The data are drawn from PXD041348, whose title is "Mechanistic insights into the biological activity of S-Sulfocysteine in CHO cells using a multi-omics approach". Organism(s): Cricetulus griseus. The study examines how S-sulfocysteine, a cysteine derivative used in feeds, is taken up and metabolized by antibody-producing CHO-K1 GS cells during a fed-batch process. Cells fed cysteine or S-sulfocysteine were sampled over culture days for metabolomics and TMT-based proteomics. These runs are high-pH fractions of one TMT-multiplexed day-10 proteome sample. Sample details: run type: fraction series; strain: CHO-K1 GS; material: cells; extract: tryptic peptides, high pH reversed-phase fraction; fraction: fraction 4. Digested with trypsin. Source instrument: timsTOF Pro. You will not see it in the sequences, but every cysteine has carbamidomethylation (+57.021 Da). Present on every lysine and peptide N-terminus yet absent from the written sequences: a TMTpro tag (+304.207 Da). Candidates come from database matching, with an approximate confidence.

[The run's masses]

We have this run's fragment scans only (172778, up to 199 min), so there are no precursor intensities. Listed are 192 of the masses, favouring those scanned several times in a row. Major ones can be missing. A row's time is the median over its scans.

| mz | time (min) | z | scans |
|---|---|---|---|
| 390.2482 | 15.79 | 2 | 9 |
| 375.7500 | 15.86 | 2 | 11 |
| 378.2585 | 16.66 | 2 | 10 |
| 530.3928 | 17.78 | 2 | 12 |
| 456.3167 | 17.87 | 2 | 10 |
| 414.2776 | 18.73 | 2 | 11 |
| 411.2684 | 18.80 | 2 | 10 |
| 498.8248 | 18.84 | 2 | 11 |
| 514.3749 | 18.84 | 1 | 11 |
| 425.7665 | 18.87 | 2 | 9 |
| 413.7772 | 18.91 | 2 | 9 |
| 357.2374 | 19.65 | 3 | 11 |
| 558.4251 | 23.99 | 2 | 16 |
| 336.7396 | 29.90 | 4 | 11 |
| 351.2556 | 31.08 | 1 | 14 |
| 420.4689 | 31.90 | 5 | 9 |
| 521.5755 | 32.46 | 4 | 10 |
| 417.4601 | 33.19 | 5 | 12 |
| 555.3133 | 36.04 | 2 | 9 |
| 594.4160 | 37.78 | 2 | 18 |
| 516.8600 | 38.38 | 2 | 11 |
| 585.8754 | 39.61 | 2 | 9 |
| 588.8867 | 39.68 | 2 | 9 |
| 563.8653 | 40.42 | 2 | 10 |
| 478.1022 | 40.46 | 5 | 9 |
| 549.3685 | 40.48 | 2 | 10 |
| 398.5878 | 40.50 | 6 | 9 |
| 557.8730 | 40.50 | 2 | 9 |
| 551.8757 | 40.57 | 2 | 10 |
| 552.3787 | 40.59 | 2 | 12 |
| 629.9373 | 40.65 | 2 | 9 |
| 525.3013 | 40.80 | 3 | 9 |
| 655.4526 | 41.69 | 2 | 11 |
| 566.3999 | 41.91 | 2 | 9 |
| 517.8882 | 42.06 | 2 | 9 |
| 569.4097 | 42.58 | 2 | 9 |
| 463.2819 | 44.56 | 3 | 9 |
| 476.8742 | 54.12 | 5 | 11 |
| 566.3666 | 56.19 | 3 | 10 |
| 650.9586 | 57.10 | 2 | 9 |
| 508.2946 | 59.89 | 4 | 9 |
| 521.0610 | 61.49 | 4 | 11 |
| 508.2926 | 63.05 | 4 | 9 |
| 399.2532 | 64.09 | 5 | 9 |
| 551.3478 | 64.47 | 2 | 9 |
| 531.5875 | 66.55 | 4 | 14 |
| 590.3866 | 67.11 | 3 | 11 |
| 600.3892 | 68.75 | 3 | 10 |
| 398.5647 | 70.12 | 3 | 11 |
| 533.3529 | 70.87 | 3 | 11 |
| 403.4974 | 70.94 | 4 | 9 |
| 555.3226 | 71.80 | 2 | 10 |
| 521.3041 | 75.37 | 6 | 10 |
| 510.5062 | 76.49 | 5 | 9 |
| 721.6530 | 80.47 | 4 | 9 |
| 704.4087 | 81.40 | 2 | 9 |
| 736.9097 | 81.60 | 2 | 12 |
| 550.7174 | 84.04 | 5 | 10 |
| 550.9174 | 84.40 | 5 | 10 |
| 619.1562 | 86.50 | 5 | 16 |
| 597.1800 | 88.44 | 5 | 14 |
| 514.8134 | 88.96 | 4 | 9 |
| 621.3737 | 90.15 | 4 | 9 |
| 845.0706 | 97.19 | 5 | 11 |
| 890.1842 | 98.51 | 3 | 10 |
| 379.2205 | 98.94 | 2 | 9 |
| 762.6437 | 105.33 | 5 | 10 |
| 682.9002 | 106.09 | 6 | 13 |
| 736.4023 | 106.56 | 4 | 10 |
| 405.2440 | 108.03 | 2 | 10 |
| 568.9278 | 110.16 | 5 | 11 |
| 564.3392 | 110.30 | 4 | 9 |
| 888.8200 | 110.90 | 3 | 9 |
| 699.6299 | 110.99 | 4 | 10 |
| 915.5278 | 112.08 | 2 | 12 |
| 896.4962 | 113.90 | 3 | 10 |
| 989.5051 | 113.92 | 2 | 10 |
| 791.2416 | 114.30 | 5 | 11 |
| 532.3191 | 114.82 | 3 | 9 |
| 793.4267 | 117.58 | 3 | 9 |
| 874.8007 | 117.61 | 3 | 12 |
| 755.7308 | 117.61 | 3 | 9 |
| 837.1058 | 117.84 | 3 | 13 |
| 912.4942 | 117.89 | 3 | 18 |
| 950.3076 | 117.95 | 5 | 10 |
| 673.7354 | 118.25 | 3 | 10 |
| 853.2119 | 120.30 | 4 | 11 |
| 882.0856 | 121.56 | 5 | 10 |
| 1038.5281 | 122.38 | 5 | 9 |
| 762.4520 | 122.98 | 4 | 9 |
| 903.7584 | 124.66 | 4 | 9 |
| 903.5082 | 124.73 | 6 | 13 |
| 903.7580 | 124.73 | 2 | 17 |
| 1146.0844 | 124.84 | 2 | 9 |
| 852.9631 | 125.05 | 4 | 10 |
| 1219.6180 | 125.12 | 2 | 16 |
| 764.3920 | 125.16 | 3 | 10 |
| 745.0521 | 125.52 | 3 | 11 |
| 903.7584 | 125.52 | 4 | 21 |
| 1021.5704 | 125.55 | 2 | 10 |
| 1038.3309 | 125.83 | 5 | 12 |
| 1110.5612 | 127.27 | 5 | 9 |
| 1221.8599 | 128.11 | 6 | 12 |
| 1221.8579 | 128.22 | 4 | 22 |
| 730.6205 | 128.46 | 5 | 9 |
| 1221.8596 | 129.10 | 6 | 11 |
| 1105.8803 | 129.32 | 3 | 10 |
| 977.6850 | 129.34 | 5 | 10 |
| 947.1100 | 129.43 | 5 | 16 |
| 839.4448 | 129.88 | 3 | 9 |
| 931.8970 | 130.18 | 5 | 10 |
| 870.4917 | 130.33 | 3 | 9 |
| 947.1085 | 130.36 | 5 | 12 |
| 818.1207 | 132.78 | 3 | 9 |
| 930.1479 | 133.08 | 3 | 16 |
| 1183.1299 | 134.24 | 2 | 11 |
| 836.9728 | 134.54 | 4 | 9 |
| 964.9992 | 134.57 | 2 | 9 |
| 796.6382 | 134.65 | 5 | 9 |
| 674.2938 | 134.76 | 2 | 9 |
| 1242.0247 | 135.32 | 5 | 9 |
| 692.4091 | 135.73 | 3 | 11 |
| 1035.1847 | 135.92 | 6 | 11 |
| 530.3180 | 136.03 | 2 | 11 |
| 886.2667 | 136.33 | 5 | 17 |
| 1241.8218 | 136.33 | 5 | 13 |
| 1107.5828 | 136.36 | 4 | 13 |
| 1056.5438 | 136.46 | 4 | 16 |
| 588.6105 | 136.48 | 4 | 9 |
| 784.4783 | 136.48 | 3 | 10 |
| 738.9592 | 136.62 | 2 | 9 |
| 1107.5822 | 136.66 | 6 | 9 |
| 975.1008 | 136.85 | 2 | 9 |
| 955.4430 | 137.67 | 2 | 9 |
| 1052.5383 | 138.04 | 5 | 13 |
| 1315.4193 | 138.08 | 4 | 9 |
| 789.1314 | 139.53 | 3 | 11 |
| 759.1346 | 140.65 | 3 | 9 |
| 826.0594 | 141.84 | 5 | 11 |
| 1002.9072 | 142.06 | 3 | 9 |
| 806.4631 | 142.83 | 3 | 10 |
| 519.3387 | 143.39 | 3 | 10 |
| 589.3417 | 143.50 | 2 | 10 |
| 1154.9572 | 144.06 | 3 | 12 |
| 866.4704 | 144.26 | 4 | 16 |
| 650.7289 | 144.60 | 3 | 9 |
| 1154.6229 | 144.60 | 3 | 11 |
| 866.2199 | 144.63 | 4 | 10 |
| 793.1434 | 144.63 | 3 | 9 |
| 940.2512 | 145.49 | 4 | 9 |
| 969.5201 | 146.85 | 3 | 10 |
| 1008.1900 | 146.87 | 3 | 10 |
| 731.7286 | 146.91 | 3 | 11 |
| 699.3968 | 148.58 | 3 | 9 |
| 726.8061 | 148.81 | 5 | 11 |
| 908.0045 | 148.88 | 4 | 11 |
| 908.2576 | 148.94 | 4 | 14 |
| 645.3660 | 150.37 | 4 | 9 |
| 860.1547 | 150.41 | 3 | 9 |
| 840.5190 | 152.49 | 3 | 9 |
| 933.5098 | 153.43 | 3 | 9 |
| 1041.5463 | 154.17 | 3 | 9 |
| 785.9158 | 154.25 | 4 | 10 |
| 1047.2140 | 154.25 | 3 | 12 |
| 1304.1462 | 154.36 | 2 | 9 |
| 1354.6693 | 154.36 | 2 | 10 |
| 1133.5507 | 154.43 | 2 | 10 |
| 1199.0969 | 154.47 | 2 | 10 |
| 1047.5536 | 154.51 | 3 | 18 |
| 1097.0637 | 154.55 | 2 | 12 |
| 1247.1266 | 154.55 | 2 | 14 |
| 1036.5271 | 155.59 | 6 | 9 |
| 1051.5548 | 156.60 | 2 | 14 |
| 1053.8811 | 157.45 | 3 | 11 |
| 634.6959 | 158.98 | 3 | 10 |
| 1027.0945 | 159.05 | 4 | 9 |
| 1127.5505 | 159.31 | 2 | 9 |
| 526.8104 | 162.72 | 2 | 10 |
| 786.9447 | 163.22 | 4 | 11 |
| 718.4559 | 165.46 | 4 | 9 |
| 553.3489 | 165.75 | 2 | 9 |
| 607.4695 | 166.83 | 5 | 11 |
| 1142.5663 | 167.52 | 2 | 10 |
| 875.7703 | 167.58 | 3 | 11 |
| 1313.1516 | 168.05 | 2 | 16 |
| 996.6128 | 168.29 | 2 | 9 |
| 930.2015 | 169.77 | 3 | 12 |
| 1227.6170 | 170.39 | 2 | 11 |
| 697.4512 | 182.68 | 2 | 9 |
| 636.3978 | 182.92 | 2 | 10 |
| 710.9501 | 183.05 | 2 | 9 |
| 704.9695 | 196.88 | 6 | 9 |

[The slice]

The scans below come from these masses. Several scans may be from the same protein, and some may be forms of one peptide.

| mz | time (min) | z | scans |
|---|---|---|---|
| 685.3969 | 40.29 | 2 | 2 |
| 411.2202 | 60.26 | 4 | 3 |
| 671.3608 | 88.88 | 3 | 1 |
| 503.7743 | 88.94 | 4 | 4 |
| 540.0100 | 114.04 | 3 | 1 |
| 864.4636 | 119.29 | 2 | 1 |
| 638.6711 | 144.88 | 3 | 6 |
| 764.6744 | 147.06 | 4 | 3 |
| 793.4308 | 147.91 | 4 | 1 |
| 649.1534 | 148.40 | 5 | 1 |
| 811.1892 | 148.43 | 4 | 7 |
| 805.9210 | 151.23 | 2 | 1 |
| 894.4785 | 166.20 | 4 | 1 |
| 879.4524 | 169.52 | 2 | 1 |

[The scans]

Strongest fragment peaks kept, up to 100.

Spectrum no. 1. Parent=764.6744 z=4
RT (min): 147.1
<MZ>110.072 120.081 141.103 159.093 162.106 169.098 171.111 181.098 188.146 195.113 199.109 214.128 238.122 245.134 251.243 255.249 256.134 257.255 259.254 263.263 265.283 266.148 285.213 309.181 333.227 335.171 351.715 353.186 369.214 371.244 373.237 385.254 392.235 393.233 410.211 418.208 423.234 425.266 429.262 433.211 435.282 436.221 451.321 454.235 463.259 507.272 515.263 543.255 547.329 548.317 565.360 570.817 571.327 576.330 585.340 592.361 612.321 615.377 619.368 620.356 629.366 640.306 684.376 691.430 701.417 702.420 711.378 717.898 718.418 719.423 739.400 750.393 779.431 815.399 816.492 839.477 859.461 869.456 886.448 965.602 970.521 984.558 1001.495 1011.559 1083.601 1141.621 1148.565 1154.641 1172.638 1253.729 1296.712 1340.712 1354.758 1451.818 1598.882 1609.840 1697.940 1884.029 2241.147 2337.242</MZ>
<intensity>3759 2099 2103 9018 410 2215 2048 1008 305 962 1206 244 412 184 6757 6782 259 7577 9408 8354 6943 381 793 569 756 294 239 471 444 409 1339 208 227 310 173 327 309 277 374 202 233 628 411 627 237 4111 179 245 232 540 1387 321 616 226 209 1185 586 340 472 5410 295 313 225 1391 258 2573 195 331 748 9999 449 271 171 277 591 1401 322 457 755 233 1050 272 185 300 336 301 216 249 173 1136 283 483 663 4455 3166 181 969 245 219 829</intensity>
What it could be:
1) SDIVPPASTWVFPTLGIMHHNK (confidence 99%)
Source protein: Elongation factor 1-gamma (H671_3g9663, A0A061IC58)
Interpreted peaks: H immonium = 110.072, F immonium = 120.081, internal PA-CO = 141.103, W immonium = 159.093, internal PA = 169.098, internal LG = 171.111, internal PT-H2O = 181.098, internal PP = 195.113, internal PT = 199.109, internal PPA = 266.148, y(3)^2 = 351.715, internal PTLG = 369.214, y(1) = 451.321, b(2) = 507.272, internal PASTW = 543.255, y(2) = 565.360, y(7)^2 = 570.817, a(3) = 592.361, b(3) = 620.356, internal PPASTW = 640.306, a(4) = 691.430, b(4)-H2O = 701.417, y(3) = 702.420, y(10)-NH3^2 = 717.898, b(4) = 719.423, y(4) = 839.477, y(5) = 970.521, b(7) = 984.558, y(6) = 1083.601, b(9)-H2O = 1154.641, b(9) = 1172.638, b(10)-H2O = 1340.712, y(9) = 1354.758, y(10) = 1451.818, y(11) = 1598.882, y(12) = 1697.940, y(13) = 1884.029, y(18) = 2337.242

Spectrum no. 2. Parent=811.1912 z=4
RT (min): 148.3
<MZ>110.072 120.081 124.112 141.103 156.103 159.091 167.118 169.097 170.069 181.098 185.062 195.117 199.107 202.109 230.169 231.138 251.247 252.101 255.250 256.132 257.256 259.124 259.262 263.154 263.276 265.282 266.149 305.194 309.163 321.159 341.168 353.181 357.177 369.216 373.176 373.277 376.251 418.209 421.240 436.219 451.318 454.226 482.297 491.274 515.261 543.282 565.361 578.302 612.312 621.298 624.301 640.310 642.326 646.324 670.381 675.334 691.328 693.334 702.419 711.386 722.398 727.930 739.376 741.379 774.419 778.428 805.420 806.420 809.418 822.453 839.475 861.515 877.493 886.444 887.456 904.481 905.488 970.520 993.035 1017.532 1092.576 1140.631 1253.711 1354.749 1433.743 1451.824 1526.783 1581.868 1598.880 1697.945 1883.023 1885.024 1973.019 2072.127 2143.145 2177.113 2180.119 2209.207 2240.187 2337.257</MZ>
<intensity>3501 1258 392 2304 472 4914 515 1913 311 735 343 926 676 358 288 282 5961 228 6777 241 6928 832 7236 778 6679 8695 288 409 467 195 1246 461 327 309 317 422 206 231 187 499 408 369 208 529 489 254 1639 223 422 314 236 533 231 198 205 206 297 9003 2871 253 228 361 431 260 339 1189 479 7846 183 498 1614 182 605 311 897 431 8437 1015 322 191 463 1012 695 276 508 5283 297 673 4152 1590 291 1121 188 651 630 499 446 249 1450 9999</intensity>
Against scan 1, this peptide measures about 186.07 Da heavier. Recurring here: scan 1's y(3), y(4), y(5), y(9), y(10), y(11), y(12) and y(18). Moved by the same mass: scan 1's b(2) to 693.334 (b(4) here), b(3) to 806.420 (b(5) here), b(4) to 905.488 (b(6) here).
What it could be:
1) ADSDIVPPASTWVFPTLGIMHHNK (confidence 99%)
Source protein: Elongation factor 1-gamma (H671_3g9663, A0A061IC58)
Interpreted peaks: H immonium = 110.072, F immonium = 120.081, internal PA-CO = 141.103, W immonium = 159.091, internal PA = 169.097, internal PT-H2O = 181.098, internal PT = 199.107, internal PPA = 266.149, internal PPAS = 353.181, internal PAST = 357.177, b(1) = 376.251, y(1) = 451.318, internal PPAST = 454.226, internal PTLGI = 482.297, b(2) = 491.274, y(2) = 565.361, b(3) = 578.302, internal PPASTW = 640.310, internal PASTWV = 642.326, b(4)-H2O = 675.334, b(4) = 693.334, y(3) = 702.419, a(5) = 778.428, b(5) = 806.420, y(4)-NH3 = 822.453, y(4) = 839.475, a(6) = 877.493, b(6) = 905.488, y(5) = 970.520, y(14)^2 = 993.035, y(7) = 1140.631, y(8) = 1253.711, y(9) = 1354.749, y(23)^2 = 1433.743, y(10) = 1451.824, b(12)-H2O = 1526.783, y(11)-NH3 = 1581.868, y(11) = 1598.880, y(12) = 1697.945, y(15) = 2072.127, y(16) = 2143.145, y(17) = 2240.187, y(18) = 2337.257

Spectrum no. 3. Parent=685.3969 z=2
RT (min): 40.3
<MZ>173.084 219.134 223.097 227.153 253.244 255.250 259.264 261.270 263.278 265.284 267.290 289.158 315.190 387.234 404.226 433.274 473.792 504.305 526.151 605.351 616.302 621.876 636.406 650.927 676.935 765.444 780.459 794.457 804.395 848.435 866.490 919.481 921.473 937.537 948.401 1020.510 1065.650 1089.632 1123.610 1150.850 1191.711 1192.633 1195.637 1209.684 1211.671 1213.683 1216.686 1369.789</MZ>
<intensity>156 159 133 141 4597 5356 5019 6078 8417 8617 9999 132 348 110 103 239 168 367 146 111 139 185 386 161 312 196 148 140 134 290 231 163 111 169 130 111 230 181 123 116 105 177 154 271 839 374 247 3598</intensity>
What it could be:
1) QATENAK (confidence 90%)
Source protein: Elongation factor 1-gamma (H671_3g9663, A0A061IC58)
Interpreted peaks: b(1) = 433.274, b(2) = 504.305, b(3) = 605.351, y(3) = 636.406, y(4) = 765.444, b(5) = 848.435, y(5) = 866.490, b(6) = 919.481, y(6) = 937.537, precursor = 1369.789

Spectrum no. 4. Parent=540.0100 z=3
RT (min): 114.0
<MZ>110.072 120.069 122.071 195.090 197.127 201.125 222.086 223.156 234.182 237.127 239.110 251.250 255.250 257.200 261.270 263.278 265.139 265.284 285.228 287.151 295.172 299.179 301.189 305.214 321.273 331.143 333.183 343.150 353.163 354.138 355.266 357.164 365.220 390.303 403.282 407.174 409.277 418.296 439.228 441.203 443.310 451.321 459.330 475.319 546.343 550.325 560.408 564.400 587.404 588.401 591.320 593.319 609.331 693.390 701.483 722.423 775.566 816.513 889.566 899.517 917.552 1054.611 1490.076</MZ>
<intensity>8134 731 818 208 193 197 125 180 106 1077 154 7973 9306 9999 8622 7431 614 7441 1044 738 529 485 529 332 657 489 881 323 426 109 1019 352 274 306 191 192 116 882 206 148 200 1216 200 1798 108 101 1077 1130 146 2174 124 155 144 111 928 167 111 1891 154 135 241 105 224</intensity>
What it could be:
1) LGLLDTHLK (confidence 99%)
Source protein: Elongation factor 1-gamma (H671_3g9663, A0A061IC58)
Interpreted peaks: H immonium = 110.072, whole tag = 305.214, internal DTH = 354.138, a(1) = 390.303, b(1) = 418.296, y(1) = 451.321, b(2) = 475.319, a(3) = 560.408, y(2) = 564.400, b(3) = 588.401, b(4) = 701.483, b(5) = 816.513, a(6) = 889.566, y(5)-H2O = 899.517, b(6) = 917.552, b(7) = 1054.611

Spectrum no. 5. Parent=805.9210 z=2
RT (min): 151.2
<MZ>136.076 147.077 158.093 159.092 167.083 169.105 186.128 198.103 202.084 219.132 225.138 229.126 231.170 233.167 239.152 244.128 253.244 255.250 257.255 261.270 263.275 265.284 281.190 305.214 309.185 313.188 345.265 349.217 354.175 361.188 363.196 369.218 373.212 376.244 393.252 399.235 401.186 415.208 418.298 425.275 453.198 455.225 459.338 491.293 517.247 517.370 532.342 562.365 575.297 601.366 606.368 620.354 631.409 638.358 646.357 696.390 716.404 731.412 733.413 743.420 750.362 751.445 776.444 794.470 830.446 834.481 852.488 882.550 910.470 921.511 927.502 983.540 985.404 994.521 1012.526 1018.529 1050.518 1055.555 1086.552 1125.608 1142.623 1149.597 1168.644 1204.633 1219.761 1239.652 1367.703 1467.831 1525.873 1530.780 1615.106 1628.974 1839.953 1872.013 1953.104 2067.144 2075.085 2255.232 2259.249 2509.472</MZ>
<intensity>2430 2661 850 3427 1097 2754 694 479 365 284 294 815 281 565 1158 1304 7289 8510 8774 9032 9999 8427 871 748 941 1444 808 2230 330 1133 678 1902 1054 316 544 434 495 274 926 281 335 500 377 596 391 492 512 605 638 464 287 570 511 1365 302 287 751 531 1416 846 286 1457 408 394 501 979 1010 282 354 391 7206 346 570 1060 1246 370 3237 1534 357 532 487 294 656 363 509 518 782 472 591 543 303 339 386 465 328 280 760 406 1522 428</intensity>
What it could be:
1) WFLTCINQPQ (confidence 90%)
Source protein: Elongation factor 1-gamma (H671_3g9663, A0A061IC58)
Interpreted peaks: y(1) = 147.077, W immonium = 159.092, y(2) = 244.128, whole tag = 305.214, y(3)-H2O = 354.175, b(1) = 491.293, b(2)-H2O = 620.354, b(2) = 638.358, b(3) = 751.445, b(4)-H2O = 834.481, b(4) = 852.488, b(5)-H2O = 994.521, b(5) = 1012.526, b(6) = 1125.608, b(7) = 1239.652, b(8) = 1367.703

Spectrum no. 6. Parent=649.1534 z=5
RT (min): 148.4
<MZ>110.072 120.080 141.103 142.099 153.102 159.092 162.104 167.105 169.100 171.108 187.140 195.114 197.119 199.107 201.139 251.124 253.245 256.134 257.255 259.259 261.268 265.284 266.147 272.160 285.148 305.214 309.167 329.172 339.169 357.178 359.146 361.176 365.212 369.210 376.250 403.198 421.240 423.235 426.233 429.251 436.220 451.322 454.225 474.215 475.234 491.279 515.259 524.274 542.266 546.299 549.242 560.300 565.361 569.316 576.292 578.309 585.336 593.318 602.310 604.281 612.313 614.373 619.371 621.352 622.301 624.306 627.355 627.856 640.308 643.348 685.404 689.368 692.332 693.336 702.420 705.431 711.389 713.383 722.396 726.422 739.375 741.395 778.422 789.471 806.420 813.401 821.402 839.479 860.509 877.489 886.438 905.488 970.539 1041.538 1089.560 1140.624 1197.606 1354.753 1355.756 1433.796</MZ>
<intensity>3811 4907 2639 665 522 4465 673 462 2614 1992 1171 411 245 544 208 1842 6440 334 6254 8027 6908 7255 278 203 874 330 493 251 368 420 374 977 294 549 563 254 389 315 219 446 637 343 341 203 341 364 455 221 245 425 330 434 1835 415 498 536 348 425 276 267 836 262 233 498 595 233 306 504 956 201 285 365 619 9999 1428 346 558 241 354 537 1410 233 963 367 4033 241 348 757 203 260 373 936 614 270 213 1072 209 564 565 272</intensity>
The same neutral mass as scan 2, in a different charge state and at about the same time. Shared peaks include that scan's b(5), b(6), y(1), y(2), y(3), y(4), y(7) and y(9).
What it could be:
1) ADSDIVPPASTWVFPTLGIMHHNK (confidence 99%)
Source protein: Elongation factor 1-gamma (H671_3g9663, A0A061IC58)
Interpreted peaks: H immonium = 110.072, F immonium = 120.080, W immonium = 159.092, internal PPA = 266.147, internal TLG = 272.160, whole tag = 305.214, internal PAST = 357.178, internal PTLG = 369.210, b(1) = 376.250, y(1) = 451.322, internal PPAST = 454.225, b(2) = 491.279, b(3)-H2O = 560.300, y(2) = 565.361, b(3) = 578.309, y(8)^2 = 627.355, internal PPASTW = 640.308, b(4) = 693.336, y(3) = 702.420, a(5) = 778.422, b(5) = 806.420, y(4) = 839.479, a(6) = 877.489, b(6) = 905.488, y(7) = 1140.624, y(9) = 1354.753, y(9) M+1 = 1355.756, y(10)-H2O = 1433.796

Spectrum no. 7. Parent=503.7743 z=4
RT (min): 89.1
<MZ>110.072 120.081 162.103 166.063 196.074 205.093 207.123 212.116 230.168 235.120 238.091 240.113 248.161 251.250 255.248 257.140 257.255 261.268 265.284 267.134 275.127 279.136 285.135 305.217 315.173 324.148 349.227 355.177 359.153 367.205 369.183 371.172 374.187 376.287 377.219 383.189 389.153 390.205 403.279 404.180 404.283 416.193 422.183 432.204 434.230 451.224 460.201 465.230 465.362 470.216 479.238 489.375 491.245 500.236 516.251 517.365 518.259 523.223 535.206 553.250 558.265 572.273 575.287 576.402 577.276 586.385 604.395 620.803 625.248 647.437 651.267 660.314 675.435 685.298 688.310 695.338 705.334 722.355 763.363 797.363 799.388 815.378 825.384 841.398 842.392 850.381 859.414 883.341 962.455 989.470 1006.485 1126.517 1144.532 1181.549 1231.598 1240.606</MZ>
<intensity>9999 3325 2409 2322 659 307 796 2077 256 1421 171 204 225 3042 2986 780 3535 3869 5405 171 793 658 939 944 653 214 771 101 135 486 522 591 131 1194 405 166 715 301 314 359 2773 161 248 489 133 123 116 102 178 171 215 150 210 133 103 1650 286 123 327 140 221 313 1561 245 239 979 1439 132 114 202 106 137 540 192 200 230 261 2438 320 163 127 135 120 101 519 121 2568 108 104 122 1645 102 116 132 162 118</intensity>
What it could be:
1) VLSAPPHFHFGQTNR (confidence 99%)
Source protein: Elongation factor 1-gamma (H671_3g9663, A0A061IC58)
Interpreted peaks: H immonium = 110.072, F immonium = 120.081, internal PH-CO = 207.123, internal PH = 235.120, internal HF-CO = 257.140, internal HF = 285.135, a(1) = 376.287, y(3) = 390.205, b(1) = 404.283, internal FHF = 432.204, internal HFGQ = 470.216, internal PPHF = 479.238, a(2) = 489.375, b(2) = 517.365, y(4) = 518.259, y(5)-NH3 = 558.265, y(9)^2 = 572.273, y(5) = 575.287, a(3) = 576.402, b(3)-H2O = 586.385, b(3) = 604.395, y(10)^2 = 620.803, a(4) = 647.437, y(11)-H2O^2 = 660.314, b(4) = 675.435, y(6)-NH3 = 705.334, y(6) = 722.355, internal PPHFHF = 763.363, y(7)-H2O = 841.398, y(7)-NH3 = 842.392, y(7) = 859.414, y(8)-NH3 = 989.470, y(8) = 1006.485, y(9)-NH3 = 1126.517, y(10) = 1240.606

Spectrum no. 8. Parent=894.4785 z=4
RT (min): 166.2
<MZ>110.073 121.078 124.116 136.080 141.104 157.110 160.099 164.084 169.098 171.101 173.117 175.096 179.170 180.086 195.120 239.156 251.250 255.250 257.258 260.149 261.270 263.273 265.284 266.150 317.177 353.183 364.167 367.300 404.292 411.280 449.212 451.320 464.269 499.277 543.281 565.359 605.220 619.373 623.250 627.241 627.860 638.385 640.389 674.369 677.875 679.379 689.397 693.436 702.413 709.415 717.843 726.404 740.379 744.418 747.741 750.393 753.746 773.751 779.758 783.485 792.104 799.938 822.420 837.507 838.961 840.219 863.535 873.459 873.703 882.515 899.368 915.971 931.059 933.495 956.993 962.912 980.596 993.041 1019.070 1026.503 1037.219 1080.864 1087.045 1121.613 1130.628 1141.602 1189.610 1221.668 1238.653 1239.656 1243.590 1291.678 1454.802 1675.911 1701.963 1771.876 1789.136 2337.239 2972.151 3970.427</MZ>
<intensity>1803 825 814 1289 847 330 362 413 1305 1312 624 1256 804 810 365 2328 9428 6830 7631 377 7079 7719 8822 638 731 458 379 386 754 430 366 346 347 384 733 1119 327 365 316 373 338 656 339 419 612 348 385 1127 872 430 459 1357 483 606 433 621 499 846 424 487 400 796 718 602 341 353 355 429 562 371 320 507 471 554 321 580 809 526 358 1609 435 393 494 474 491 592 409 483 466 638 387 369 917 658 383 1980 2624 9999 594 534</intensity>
Compared with scan 2, this peptide measures about 333.15 Da heavier. Recurring here: that scan's y(1), y(2), y(3), y(14)^2 and y(18). Moved by the same mass: that scan's b(1) to 709.415 (b(4) here), b(4) to 1026.503 (b(7) here), b(6) to 1238.653 (b(9) here).
What it could be:
1) VSFADSDIVPPASTWVFPTLGIMHHNK (confidence 90%)
Source protein: Elongation factor 1-gamma (H671_3g9663, A0A061IC58)
Interpreted peaks: H immonium = 110.073, y(1) = 451.320, y(2) = 565.359, b(3) = 638.385, y(9)^2 = 677.875, y(3) = 702.413, b(4) = 709.415, y(10)^2 = 726.404, y(18)^3 = 779.758, y(11)^2 = 799.938, y(13)-H2O^2 = 933.495, y(14)^2 = 993.041, b(7) = 1026.503, b(9) = 1238.653, b(9) M+1 = 1239.656, y(18) = 2337.239

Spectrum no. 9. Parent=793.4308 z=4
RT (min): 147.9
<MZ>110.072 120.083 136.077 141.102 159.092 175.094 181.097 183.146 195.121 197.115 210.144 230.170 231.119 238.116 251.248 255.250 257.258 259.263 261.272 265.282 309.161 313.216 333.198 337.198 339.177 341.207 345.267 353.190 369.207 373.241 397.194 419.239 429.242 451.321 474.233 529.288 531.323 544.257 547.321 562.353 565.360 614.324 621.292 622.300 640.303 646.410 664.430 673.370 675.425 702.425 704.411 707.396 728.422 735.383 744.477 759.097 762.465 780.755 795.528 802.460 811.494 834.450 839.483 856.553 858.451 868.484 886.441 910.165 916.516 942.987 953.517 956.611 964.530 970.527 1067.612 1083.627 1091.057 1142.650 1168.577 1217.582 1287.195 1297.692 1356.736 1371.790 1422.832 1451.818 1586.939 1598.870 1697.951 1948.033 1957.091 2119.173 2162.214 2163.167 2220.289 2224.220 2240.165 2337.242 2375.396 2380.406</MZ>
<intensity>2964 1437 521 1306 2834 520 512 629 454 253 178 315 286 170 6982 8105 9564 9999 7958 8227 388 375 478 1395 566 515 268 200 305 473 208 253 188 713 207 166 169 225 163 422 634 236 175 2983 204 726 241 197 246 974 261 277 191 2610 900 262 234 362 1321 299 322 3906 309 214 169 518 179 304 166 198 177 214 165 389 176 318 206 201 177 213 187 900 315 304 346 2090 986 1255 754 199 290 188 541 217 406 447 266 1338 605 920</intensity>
Against scan 6, this peptide measures about 71.04 Da lighter. Shared peaks include scan 6's y(1), y(2), y(3) and y(4). Shifted by that mass: that scan's b(4) to 622.300 (b(3) here), b(5) to 735.383 (b(4) here), b(6) to 834.450 (b(5) here).
What it could be:
1) DSDIVPPASTWVFPTLGIMHHNK (confidence 99%)
Source protein: Elongation factor 1-gamma (H671_3g9663, A0A061IC58)
Interpreted peaks: H immonium = 110.072, F immonium = 120.083, W immonium = 159.092, y(1) = 451.321, internal STWV = 474.233, y(2) = 565.360, b(3) = 622.300, y(3) = 702.425, b(4) = 735.383, b(5) = 834.450, y(4) = 839.483, y(5) = 970.527, y(10) = 1451.818, y(11) = 1598.870, y(12) = 1697.951, y(17) = 2240.165, y(18) = 2337.242

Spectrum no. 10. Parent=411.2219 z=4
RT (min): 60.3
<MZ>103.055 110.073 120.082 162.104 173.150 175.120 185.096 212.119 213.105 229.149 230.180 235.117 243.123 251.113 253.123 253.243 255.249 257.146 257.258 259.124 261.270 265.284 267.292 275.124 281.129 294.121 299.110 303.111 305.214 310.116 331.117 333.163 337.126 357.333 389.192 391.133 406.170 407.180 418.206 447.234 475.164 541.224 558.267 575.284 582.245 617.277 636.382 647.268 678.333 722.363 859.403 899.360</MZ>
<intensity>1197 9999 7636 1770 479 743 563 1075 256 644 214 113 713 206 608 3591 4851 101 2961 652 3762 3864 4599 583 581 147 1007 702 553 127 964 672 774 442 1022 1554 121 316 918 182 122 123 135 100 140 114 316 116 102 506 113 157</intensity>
What it could be:
1) PPHFHFGQTNR (confidence 50%)
Source protein: Elongation factor 1-gamma (H671_3g9663, A0A061IC58), if the peptide is right
Interpreted peaks: H immonium = 110.073, F immonium = 120.082, y(1) = 175.120, whole tag = 305.214, y(5)-NH3 = 558.267, b(3) = 636.382, y(6) = 722.363

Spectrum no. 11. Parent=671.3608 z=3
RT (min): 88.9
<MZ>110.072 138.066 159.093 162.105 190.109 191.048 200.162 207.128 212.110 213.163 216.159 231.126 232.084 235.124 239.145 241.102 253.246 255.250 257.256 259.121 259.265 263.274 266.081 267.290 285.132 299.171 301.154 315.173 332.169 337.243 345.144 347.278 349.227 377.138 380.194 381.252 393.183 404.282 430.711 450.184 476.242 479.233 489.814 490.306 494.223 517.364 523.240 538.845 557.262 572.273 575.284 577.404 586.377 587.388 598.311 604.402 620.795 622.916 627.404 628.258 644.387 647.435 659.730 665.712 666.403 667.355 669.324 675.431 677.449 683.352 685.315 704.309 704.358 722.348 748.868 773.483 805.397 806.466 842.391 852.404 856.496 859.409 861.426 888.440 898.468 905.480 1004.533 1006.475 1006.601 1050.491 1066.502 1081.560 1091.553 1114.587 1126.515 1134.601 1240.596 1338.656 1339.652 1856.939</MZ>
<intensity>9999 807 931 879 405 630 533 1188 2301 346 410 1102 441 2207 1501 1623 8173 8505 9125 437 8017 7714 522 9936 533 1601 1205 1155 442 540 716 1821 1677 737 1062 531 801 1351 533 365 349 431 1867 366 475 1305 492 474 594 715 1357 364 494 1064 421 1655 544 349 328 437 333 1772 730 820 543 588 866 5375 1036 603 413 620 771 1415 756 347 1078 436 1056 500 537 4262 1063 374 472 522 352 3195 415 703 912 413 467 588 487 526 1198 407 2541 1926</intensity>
The same neutral mass as scan 7, in a different charge state and at about the same time. The peaks in common include that scan's b(4), y(5), y(6), y(7), y(8), y(9)^2, y(10) and y(10)^2.
What it could be:
1) VLSAPPHFHFGQTNR (confidence 99%)
Source protein: Elongation factor 1-gamma (H671_3g9663, A0A061IC58)
Interpreted peaks: H immonium = 110.072, internal PPH = 332.169, b(1) = 404.282, internal PPHF = 479.233, b(2) = 517.364, y(9)^2 = 572.273, y(5) = 575.284, b(3)-H2O = 586.377, b(3) = 604.402, y(10)^2 = 620.795, a(4) = 647.435, y(11)^2 = 669.324, b(4) = 675.431, y(6)-H2O = 704.358, y(6) = 722.348, y(7)-NH3 = 842.391, y(7) = 859.409, y(8) = 1006.475, b(7) = 1006.601, y(9)-NH3 = 1126.515, y(10) = 1240.596

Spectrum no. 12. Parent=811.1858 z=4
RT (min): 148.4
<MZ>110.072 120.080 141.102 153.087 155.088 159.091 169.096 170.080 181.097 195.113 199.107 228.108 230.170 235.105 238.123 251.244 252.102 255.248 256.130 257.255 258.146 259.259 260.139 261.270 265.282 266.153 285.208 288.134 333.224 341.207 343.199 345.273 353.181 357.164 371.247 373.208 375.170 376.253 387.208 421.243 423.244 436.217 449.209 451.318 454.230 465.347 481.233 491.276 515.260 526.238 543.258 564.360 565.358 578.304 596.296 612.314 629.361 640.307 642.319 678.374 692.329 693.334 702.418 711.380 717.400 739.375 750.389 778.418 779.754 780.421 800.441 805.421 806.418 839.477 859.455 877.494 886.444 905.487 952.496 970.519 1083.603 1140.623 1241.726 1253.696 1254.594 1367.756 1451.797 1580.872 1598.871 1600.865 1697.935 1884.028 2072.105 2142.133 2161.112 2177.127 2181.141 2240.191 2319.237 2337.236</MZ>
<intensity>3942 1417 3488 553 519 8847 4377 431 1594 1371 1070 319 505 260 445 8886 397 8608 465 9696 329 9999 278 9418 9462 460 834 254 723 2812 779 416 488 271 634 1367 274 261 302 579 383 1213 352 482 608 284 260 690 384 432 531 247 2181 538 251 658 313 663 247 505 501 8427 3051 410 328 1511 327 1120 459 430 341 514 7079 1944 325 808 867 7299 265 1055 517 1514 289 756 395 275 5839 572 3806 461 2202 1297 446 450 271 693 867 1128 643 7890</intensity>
Same neutral mass as scan 6, in a different charge state and at about the same time. Shared peaks include scan 6's b(4), b(5), b(6), y(1), y(2), y(3), y(4) and y(7).
What it could be:
1) ADSDIVPPASTWVFPTLGIMHHNK (confidence 99%)
Source protein: Elongation factor 1-gamma (H671_3g9663, A0A061IC58)
Interpreted peaks: H immonium = 110.072, F immonium = 120.080, internal PA-CO = 141.102, W immonium = 159.091, internal PA = 169.096, internal PT-H2O = 181.097, internal PP = 195.113, internal PT = 199.107, internal PAS = 256.130, internal TW-CO = 260.139, internal TW = 288.134, y(3)-NH3^2 = 343.199, internal PPAS = 353.181, b(1) = 376.253, y(1) = 451.318, internal PPAST = 454.230, b(2) = 491.276, internal PASTW = 543.258, y(2) = 565.358, b(3) = 578.304, internal PPASTW = 640.307, internal PASTWV = 642.319, b(4) = 693.334, y(3) = 702.418, y(10)-H2O^2 = 717.400, a(5) = 778.418, y(18)^3 = 779.754, b(5) = 806.418, y(4) = 839.477, a(6) = 877.494, b(6) = 905.487, y(5) = 970.519, y(6) = 1083.603, y(7) = 1140.623, y(8) = 1253.696, y(10) = 1451.797, y(11)-H2O = 1580.872, y(11) = 1598.871, y(12) = 1697.935, y(13) = 1884.028, y(15) = 2072.105, y(17) = 2240.191, y(18)-H2O = 2319.237, y(18) = 2337.236

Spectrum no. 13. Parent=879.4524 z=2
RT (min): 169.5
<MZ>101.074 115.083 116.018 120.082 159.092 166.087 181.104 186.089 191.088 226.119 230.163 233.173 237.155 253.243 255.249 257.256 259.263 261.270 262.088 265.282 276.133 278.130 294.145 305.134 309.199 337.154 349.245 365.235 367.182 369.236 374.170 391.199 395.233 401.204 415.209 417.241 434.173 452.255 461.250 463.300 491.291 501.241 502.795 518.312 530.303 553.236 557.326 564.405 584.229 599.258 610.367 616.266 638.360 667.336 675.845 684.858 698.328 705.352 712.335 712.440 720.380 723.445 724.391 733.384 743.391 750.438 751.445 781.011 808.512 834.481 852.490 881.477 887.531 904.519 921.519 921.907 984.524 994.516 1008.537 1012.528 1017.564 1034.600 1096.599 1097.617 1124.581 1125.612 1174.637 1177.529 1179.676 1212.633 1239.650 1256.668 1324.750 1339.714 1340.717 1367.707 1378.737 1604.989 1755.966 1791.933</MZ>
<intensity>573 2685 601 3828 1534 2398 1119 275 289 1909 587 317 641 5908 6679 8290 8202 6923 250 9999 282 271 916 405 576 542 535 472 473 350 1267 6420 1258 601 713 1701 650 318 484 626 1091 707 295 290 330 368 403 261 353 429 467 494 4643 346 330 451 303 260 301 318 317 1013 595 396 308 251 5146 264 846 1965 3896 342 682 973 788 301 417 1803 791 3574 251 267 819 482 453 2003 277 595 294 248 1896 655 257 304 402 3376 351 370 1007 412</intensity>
Relative to scan 5, this peptide measures about 147.06 Da heavier. The peaks in common include that scan's b(1), b(2), b(3), b(4), b(5), b(6), b(7) and b(8). Moved by the same mass: that scan's y(1) to 294.145 (y(2) here), y(2) to 391.199 (y(3) here).
What it could be:
1) WFLTCINQPQF (confidence 99%)
Source protein: Elongation factor 1-gamma (H671_3g9663, A0A061IC58)
Interpreted peaks: F immonium = 120.082, W immonium = 159.092, y(1) = 166.087, y(2)-H2O = 276.133, y(2) = 294.145, y(3)-NH3 = 374.170, y(3) = 391.199, a(1) = 463.300, b(1) = 491.291, y(4)-H2O = 501.241, a(2) = 610.367, y(5)-NH3 = 616.266, b(2) = 638.360, a(3) = 723.445, b(3) = 751.445, b(4)-H2O = 834.481, b(4) = 852.490, a(5) = 984.524, b(5)-H2O = 994.516, b(5) = 1012.528, a(6) = 1097.617, b(6) = 1125.612, b(7) = 1239.650, a(8) = 1339.714, a(8) M+1 = 1340.717, b(8) = 1367.707

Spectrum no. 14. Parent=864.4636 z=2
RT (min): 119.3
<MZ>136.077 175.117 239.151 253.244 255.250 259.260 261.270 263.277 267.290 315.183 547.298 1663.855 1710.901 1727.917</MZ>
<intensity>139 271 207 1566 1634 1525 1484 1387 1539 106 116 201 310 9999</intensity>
What it could be:
1) FLTCINQPQFR (confidence 60%)
Source protein: Elongation factor 1-gamma (H671_3g9663, A0A061IC58), if the peptide is right
Interpreted peaks: y(1) = 175.117, y(4) = 547.298, precursor = 1727.917

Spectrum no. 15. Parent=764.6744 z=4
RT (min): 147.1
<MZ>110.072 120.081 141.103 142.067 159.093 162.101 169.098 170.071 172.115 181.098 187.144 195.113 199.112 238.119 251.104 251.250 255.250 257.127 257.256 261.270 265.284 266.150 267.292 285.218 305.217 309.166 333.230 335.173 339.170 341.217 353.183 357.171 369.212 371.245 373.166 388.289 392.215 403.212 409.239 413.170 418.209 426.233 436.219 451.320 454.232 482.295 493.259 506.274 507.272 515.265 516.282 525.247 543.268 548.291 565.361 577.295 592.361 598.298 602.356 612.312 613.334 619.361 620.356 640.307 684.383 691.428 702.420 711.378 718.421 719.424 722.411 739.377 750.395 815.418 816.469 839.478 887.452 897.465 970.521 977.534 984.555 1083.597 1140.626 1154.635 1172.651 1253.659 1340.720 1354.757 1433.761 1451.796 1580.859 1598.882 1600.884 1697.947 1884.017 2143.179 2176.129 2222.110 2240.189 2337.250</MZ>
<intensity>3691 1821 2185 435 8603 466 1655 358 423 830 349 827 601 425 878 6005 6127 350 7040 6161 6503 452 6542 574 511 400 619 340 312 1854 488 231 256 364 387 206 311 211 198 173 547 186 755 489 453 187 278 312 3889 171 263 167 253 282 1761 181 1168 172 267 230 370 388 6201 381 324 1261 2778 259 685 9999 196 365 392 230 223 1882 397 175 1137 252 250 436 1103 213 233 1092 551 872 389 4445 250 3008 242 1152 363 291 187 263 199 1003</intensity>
The same precursor as scan 1 and at about the same time. The peaks in common include scan 1's y(5), y(6), y(9), y(10), y(11), y(12), y(13) and y(18).
What it could be:
1) SDIVPPASTWVFPTLGIMHHNK (confidence 99%)
Source protein: Elongation factor 1-gamma (H671_3g9663, A0A061IC58)
Interpreted peaks: H immonium = 110.072, F immonium = 120.081, internal PA-CO = 141.103, W immonium = 159.093, internal PA = 169.098, internal PP = 195.113, internal PPA = 266.150, internal PPAS = 353.183, internal PTLG = 369.212, y(1) = 451.320, internal PPAST = 454.232, internal PTLGI = 482.295, b(2) = 507.272, y(2) = 565.361, a(3) = 592.361, internal PTLGIM = 613.334, b(3) = 620.356, internal PPASTW = 640.307, a(4) = 691.428, y(3) = 702.420, b(4) = 719.424, b(5) = 816.469, y(4) = 839.478, y(5) = 970.521, b(7) = 984.555, y(6) = 1083.597, y(7) = 1140.626, b(9)-H2O = 1154.635, b(9) = 1172.651, b(10)-H2O = 1340.720, y(9) = 1354.757, y(10) = 1451.796, y(11)-H2O = 1580.859, y(11) = 1598.882, y(12) = 1697.947, y(13) = 1884.017, y(17) = 2240.189, y(18) = 2337.250

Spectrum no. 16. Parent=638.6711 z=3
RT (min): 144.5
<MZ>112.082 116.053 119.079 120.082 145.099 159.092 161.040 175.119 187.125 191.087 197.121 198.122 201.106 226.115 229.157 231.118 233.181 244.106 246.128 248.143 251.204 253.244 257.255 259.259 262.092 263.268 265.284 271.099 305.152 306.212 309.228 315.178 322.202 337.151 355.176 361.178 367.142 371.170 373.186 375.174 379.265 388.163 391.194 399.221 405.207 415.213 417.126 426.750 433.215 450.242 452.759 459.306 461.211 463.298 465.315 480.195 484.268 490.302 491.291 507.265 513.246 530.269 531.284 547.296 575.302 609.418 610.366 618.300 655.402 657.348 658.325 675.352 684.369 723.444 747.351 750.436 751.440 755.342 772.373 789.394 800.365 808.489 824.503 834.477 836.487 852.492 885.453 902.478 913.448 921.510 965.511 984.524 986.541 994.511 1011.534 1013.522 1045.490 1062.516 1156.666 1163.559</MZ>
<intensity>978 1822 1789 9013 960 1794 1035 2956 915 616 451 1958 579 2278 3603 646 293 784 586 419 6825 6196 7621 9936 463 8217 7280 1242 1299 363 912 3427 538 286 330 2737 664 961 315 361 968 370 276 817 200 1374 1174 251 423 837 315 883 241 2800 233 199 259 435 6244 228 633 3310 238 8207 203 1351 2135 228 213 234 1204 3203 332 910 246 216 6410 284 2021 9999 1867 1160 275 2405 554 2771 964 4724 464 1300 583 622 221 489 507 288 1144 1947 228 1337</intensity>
Compared with scan 13, this peptide measures about 156.10 Da heavier. Recurring here: that scan's b(1), b(3) and b(4). Shifted by that mass: scan 13's y(2) to 450.242 (y(3) here), y(3) to 547.296 (y(4) here).
What it could be:
1) WFLTCINQPQFR (confidence 99%)
Source protein: Elongation factor 1-gamma (H671_3g9663, A0A061IC58)
Interpreted peaks: F immonium = 120.082, W immonium = 159.092, y(1) = 175.119, internal QP-CO = 198.122, internal QP = 226.115, internal PQF = 373.186, internal CIN = 388.163, y(3)-NH3 = 433.215, y(3) = 450.242, a(1) = 463.298, b(1) = 491.291, y(4)-NH3 = 530.269, y(4) = 547.296, a(2) = 610.366, y(5)-NH3 = 658.325, y(5) = 675.352, a(3) = 723.444, b(3) = 751.440, y(6)-NH3 = 772.373, y(6) = 789.394, b(4)-H2O = 834.477, b(4) = 852.492, y(7)-NH3 = 885.453, y(7) = 902.478, b(5)-H2O = 994.511, y(8)-NH3 = 1045.490, y(8) = 1062.516, y(9) = 1163.559

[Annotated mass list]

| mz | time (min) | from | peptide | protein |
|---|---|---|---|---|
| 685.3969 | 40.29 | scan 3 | QATENAK | Elongation factor 1-gamma (A0A061IC58) |
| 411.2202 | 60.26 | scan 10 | PPHFHFGQTNR (uncertain) | Elongation factor 1-gamma (A0A061IC58), if the peptide is right |
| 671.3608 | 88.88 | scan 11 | VLSAPPHFHFGQTNR | Elongation factor 1-gamma (A0A061IC58) |
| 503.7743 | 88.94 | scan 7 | VLSAPPHFHFGQTNR | Elongation factor 1-gamma (A0A061IC58) |
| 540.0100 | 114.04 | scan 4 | LGLLDTHLK | Elongation factor 1-gamma (A0A061IC58) |
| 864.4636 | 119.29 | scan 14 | FLTCINQPQFR (uncertain) | Elongation factor 1-gamma (A0A061IC58), if the peptide is right |
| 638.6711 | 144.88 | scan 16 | WFLTCINQPQFR | Elongation factor 1-gamma (A0A061IC58) |
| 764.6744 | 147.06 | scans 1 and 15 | SDIVPPASTWVFPTLGIMHHNK | Elongation factor 1-gamma (A0A061IC58) |
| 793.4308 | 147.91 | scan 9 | DSDIVPPASTWVFPTLGIMHHNK | Elongation factor 1-gamma (A0A061IC58) |
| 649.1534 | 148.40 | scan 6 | ADSDIVPPASTWVFPTLGIMHHNK | Elongation factor 1-gamma (A0A061IC58) |
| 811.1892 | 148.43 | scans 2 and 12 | ADSDIVPPASTWVFPTLGIMHHNK | Elongation factor 1-gamma (A0A061IC58) |
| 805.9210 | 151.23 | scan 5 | WFLTCINQPQ | Elongation factor 1-gamma (A0A061IC58) |
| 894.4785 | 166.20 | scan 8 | VSFADSDIVPPASTWVFPTLGIMHHNK | Elongation factor 1-gamma (A0A061IC58) |
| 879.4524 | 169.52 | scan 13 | WFLTCINQPQF | Elongation factor 1-gamma (A0A061IC58) |

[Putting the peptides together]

- Scans 1, 2, 3, 4, 5, 6, 7, 8, 9, 11, 12, 13, 15 and 16: 10 peptides of Elongation factor 1-gamma (H671_3g9663, A0A061IC58). These scans cover residues 44-58, 112-145, 152-160 and 203-214 of its 450 residues. Scans 10 and 14 may belong here too.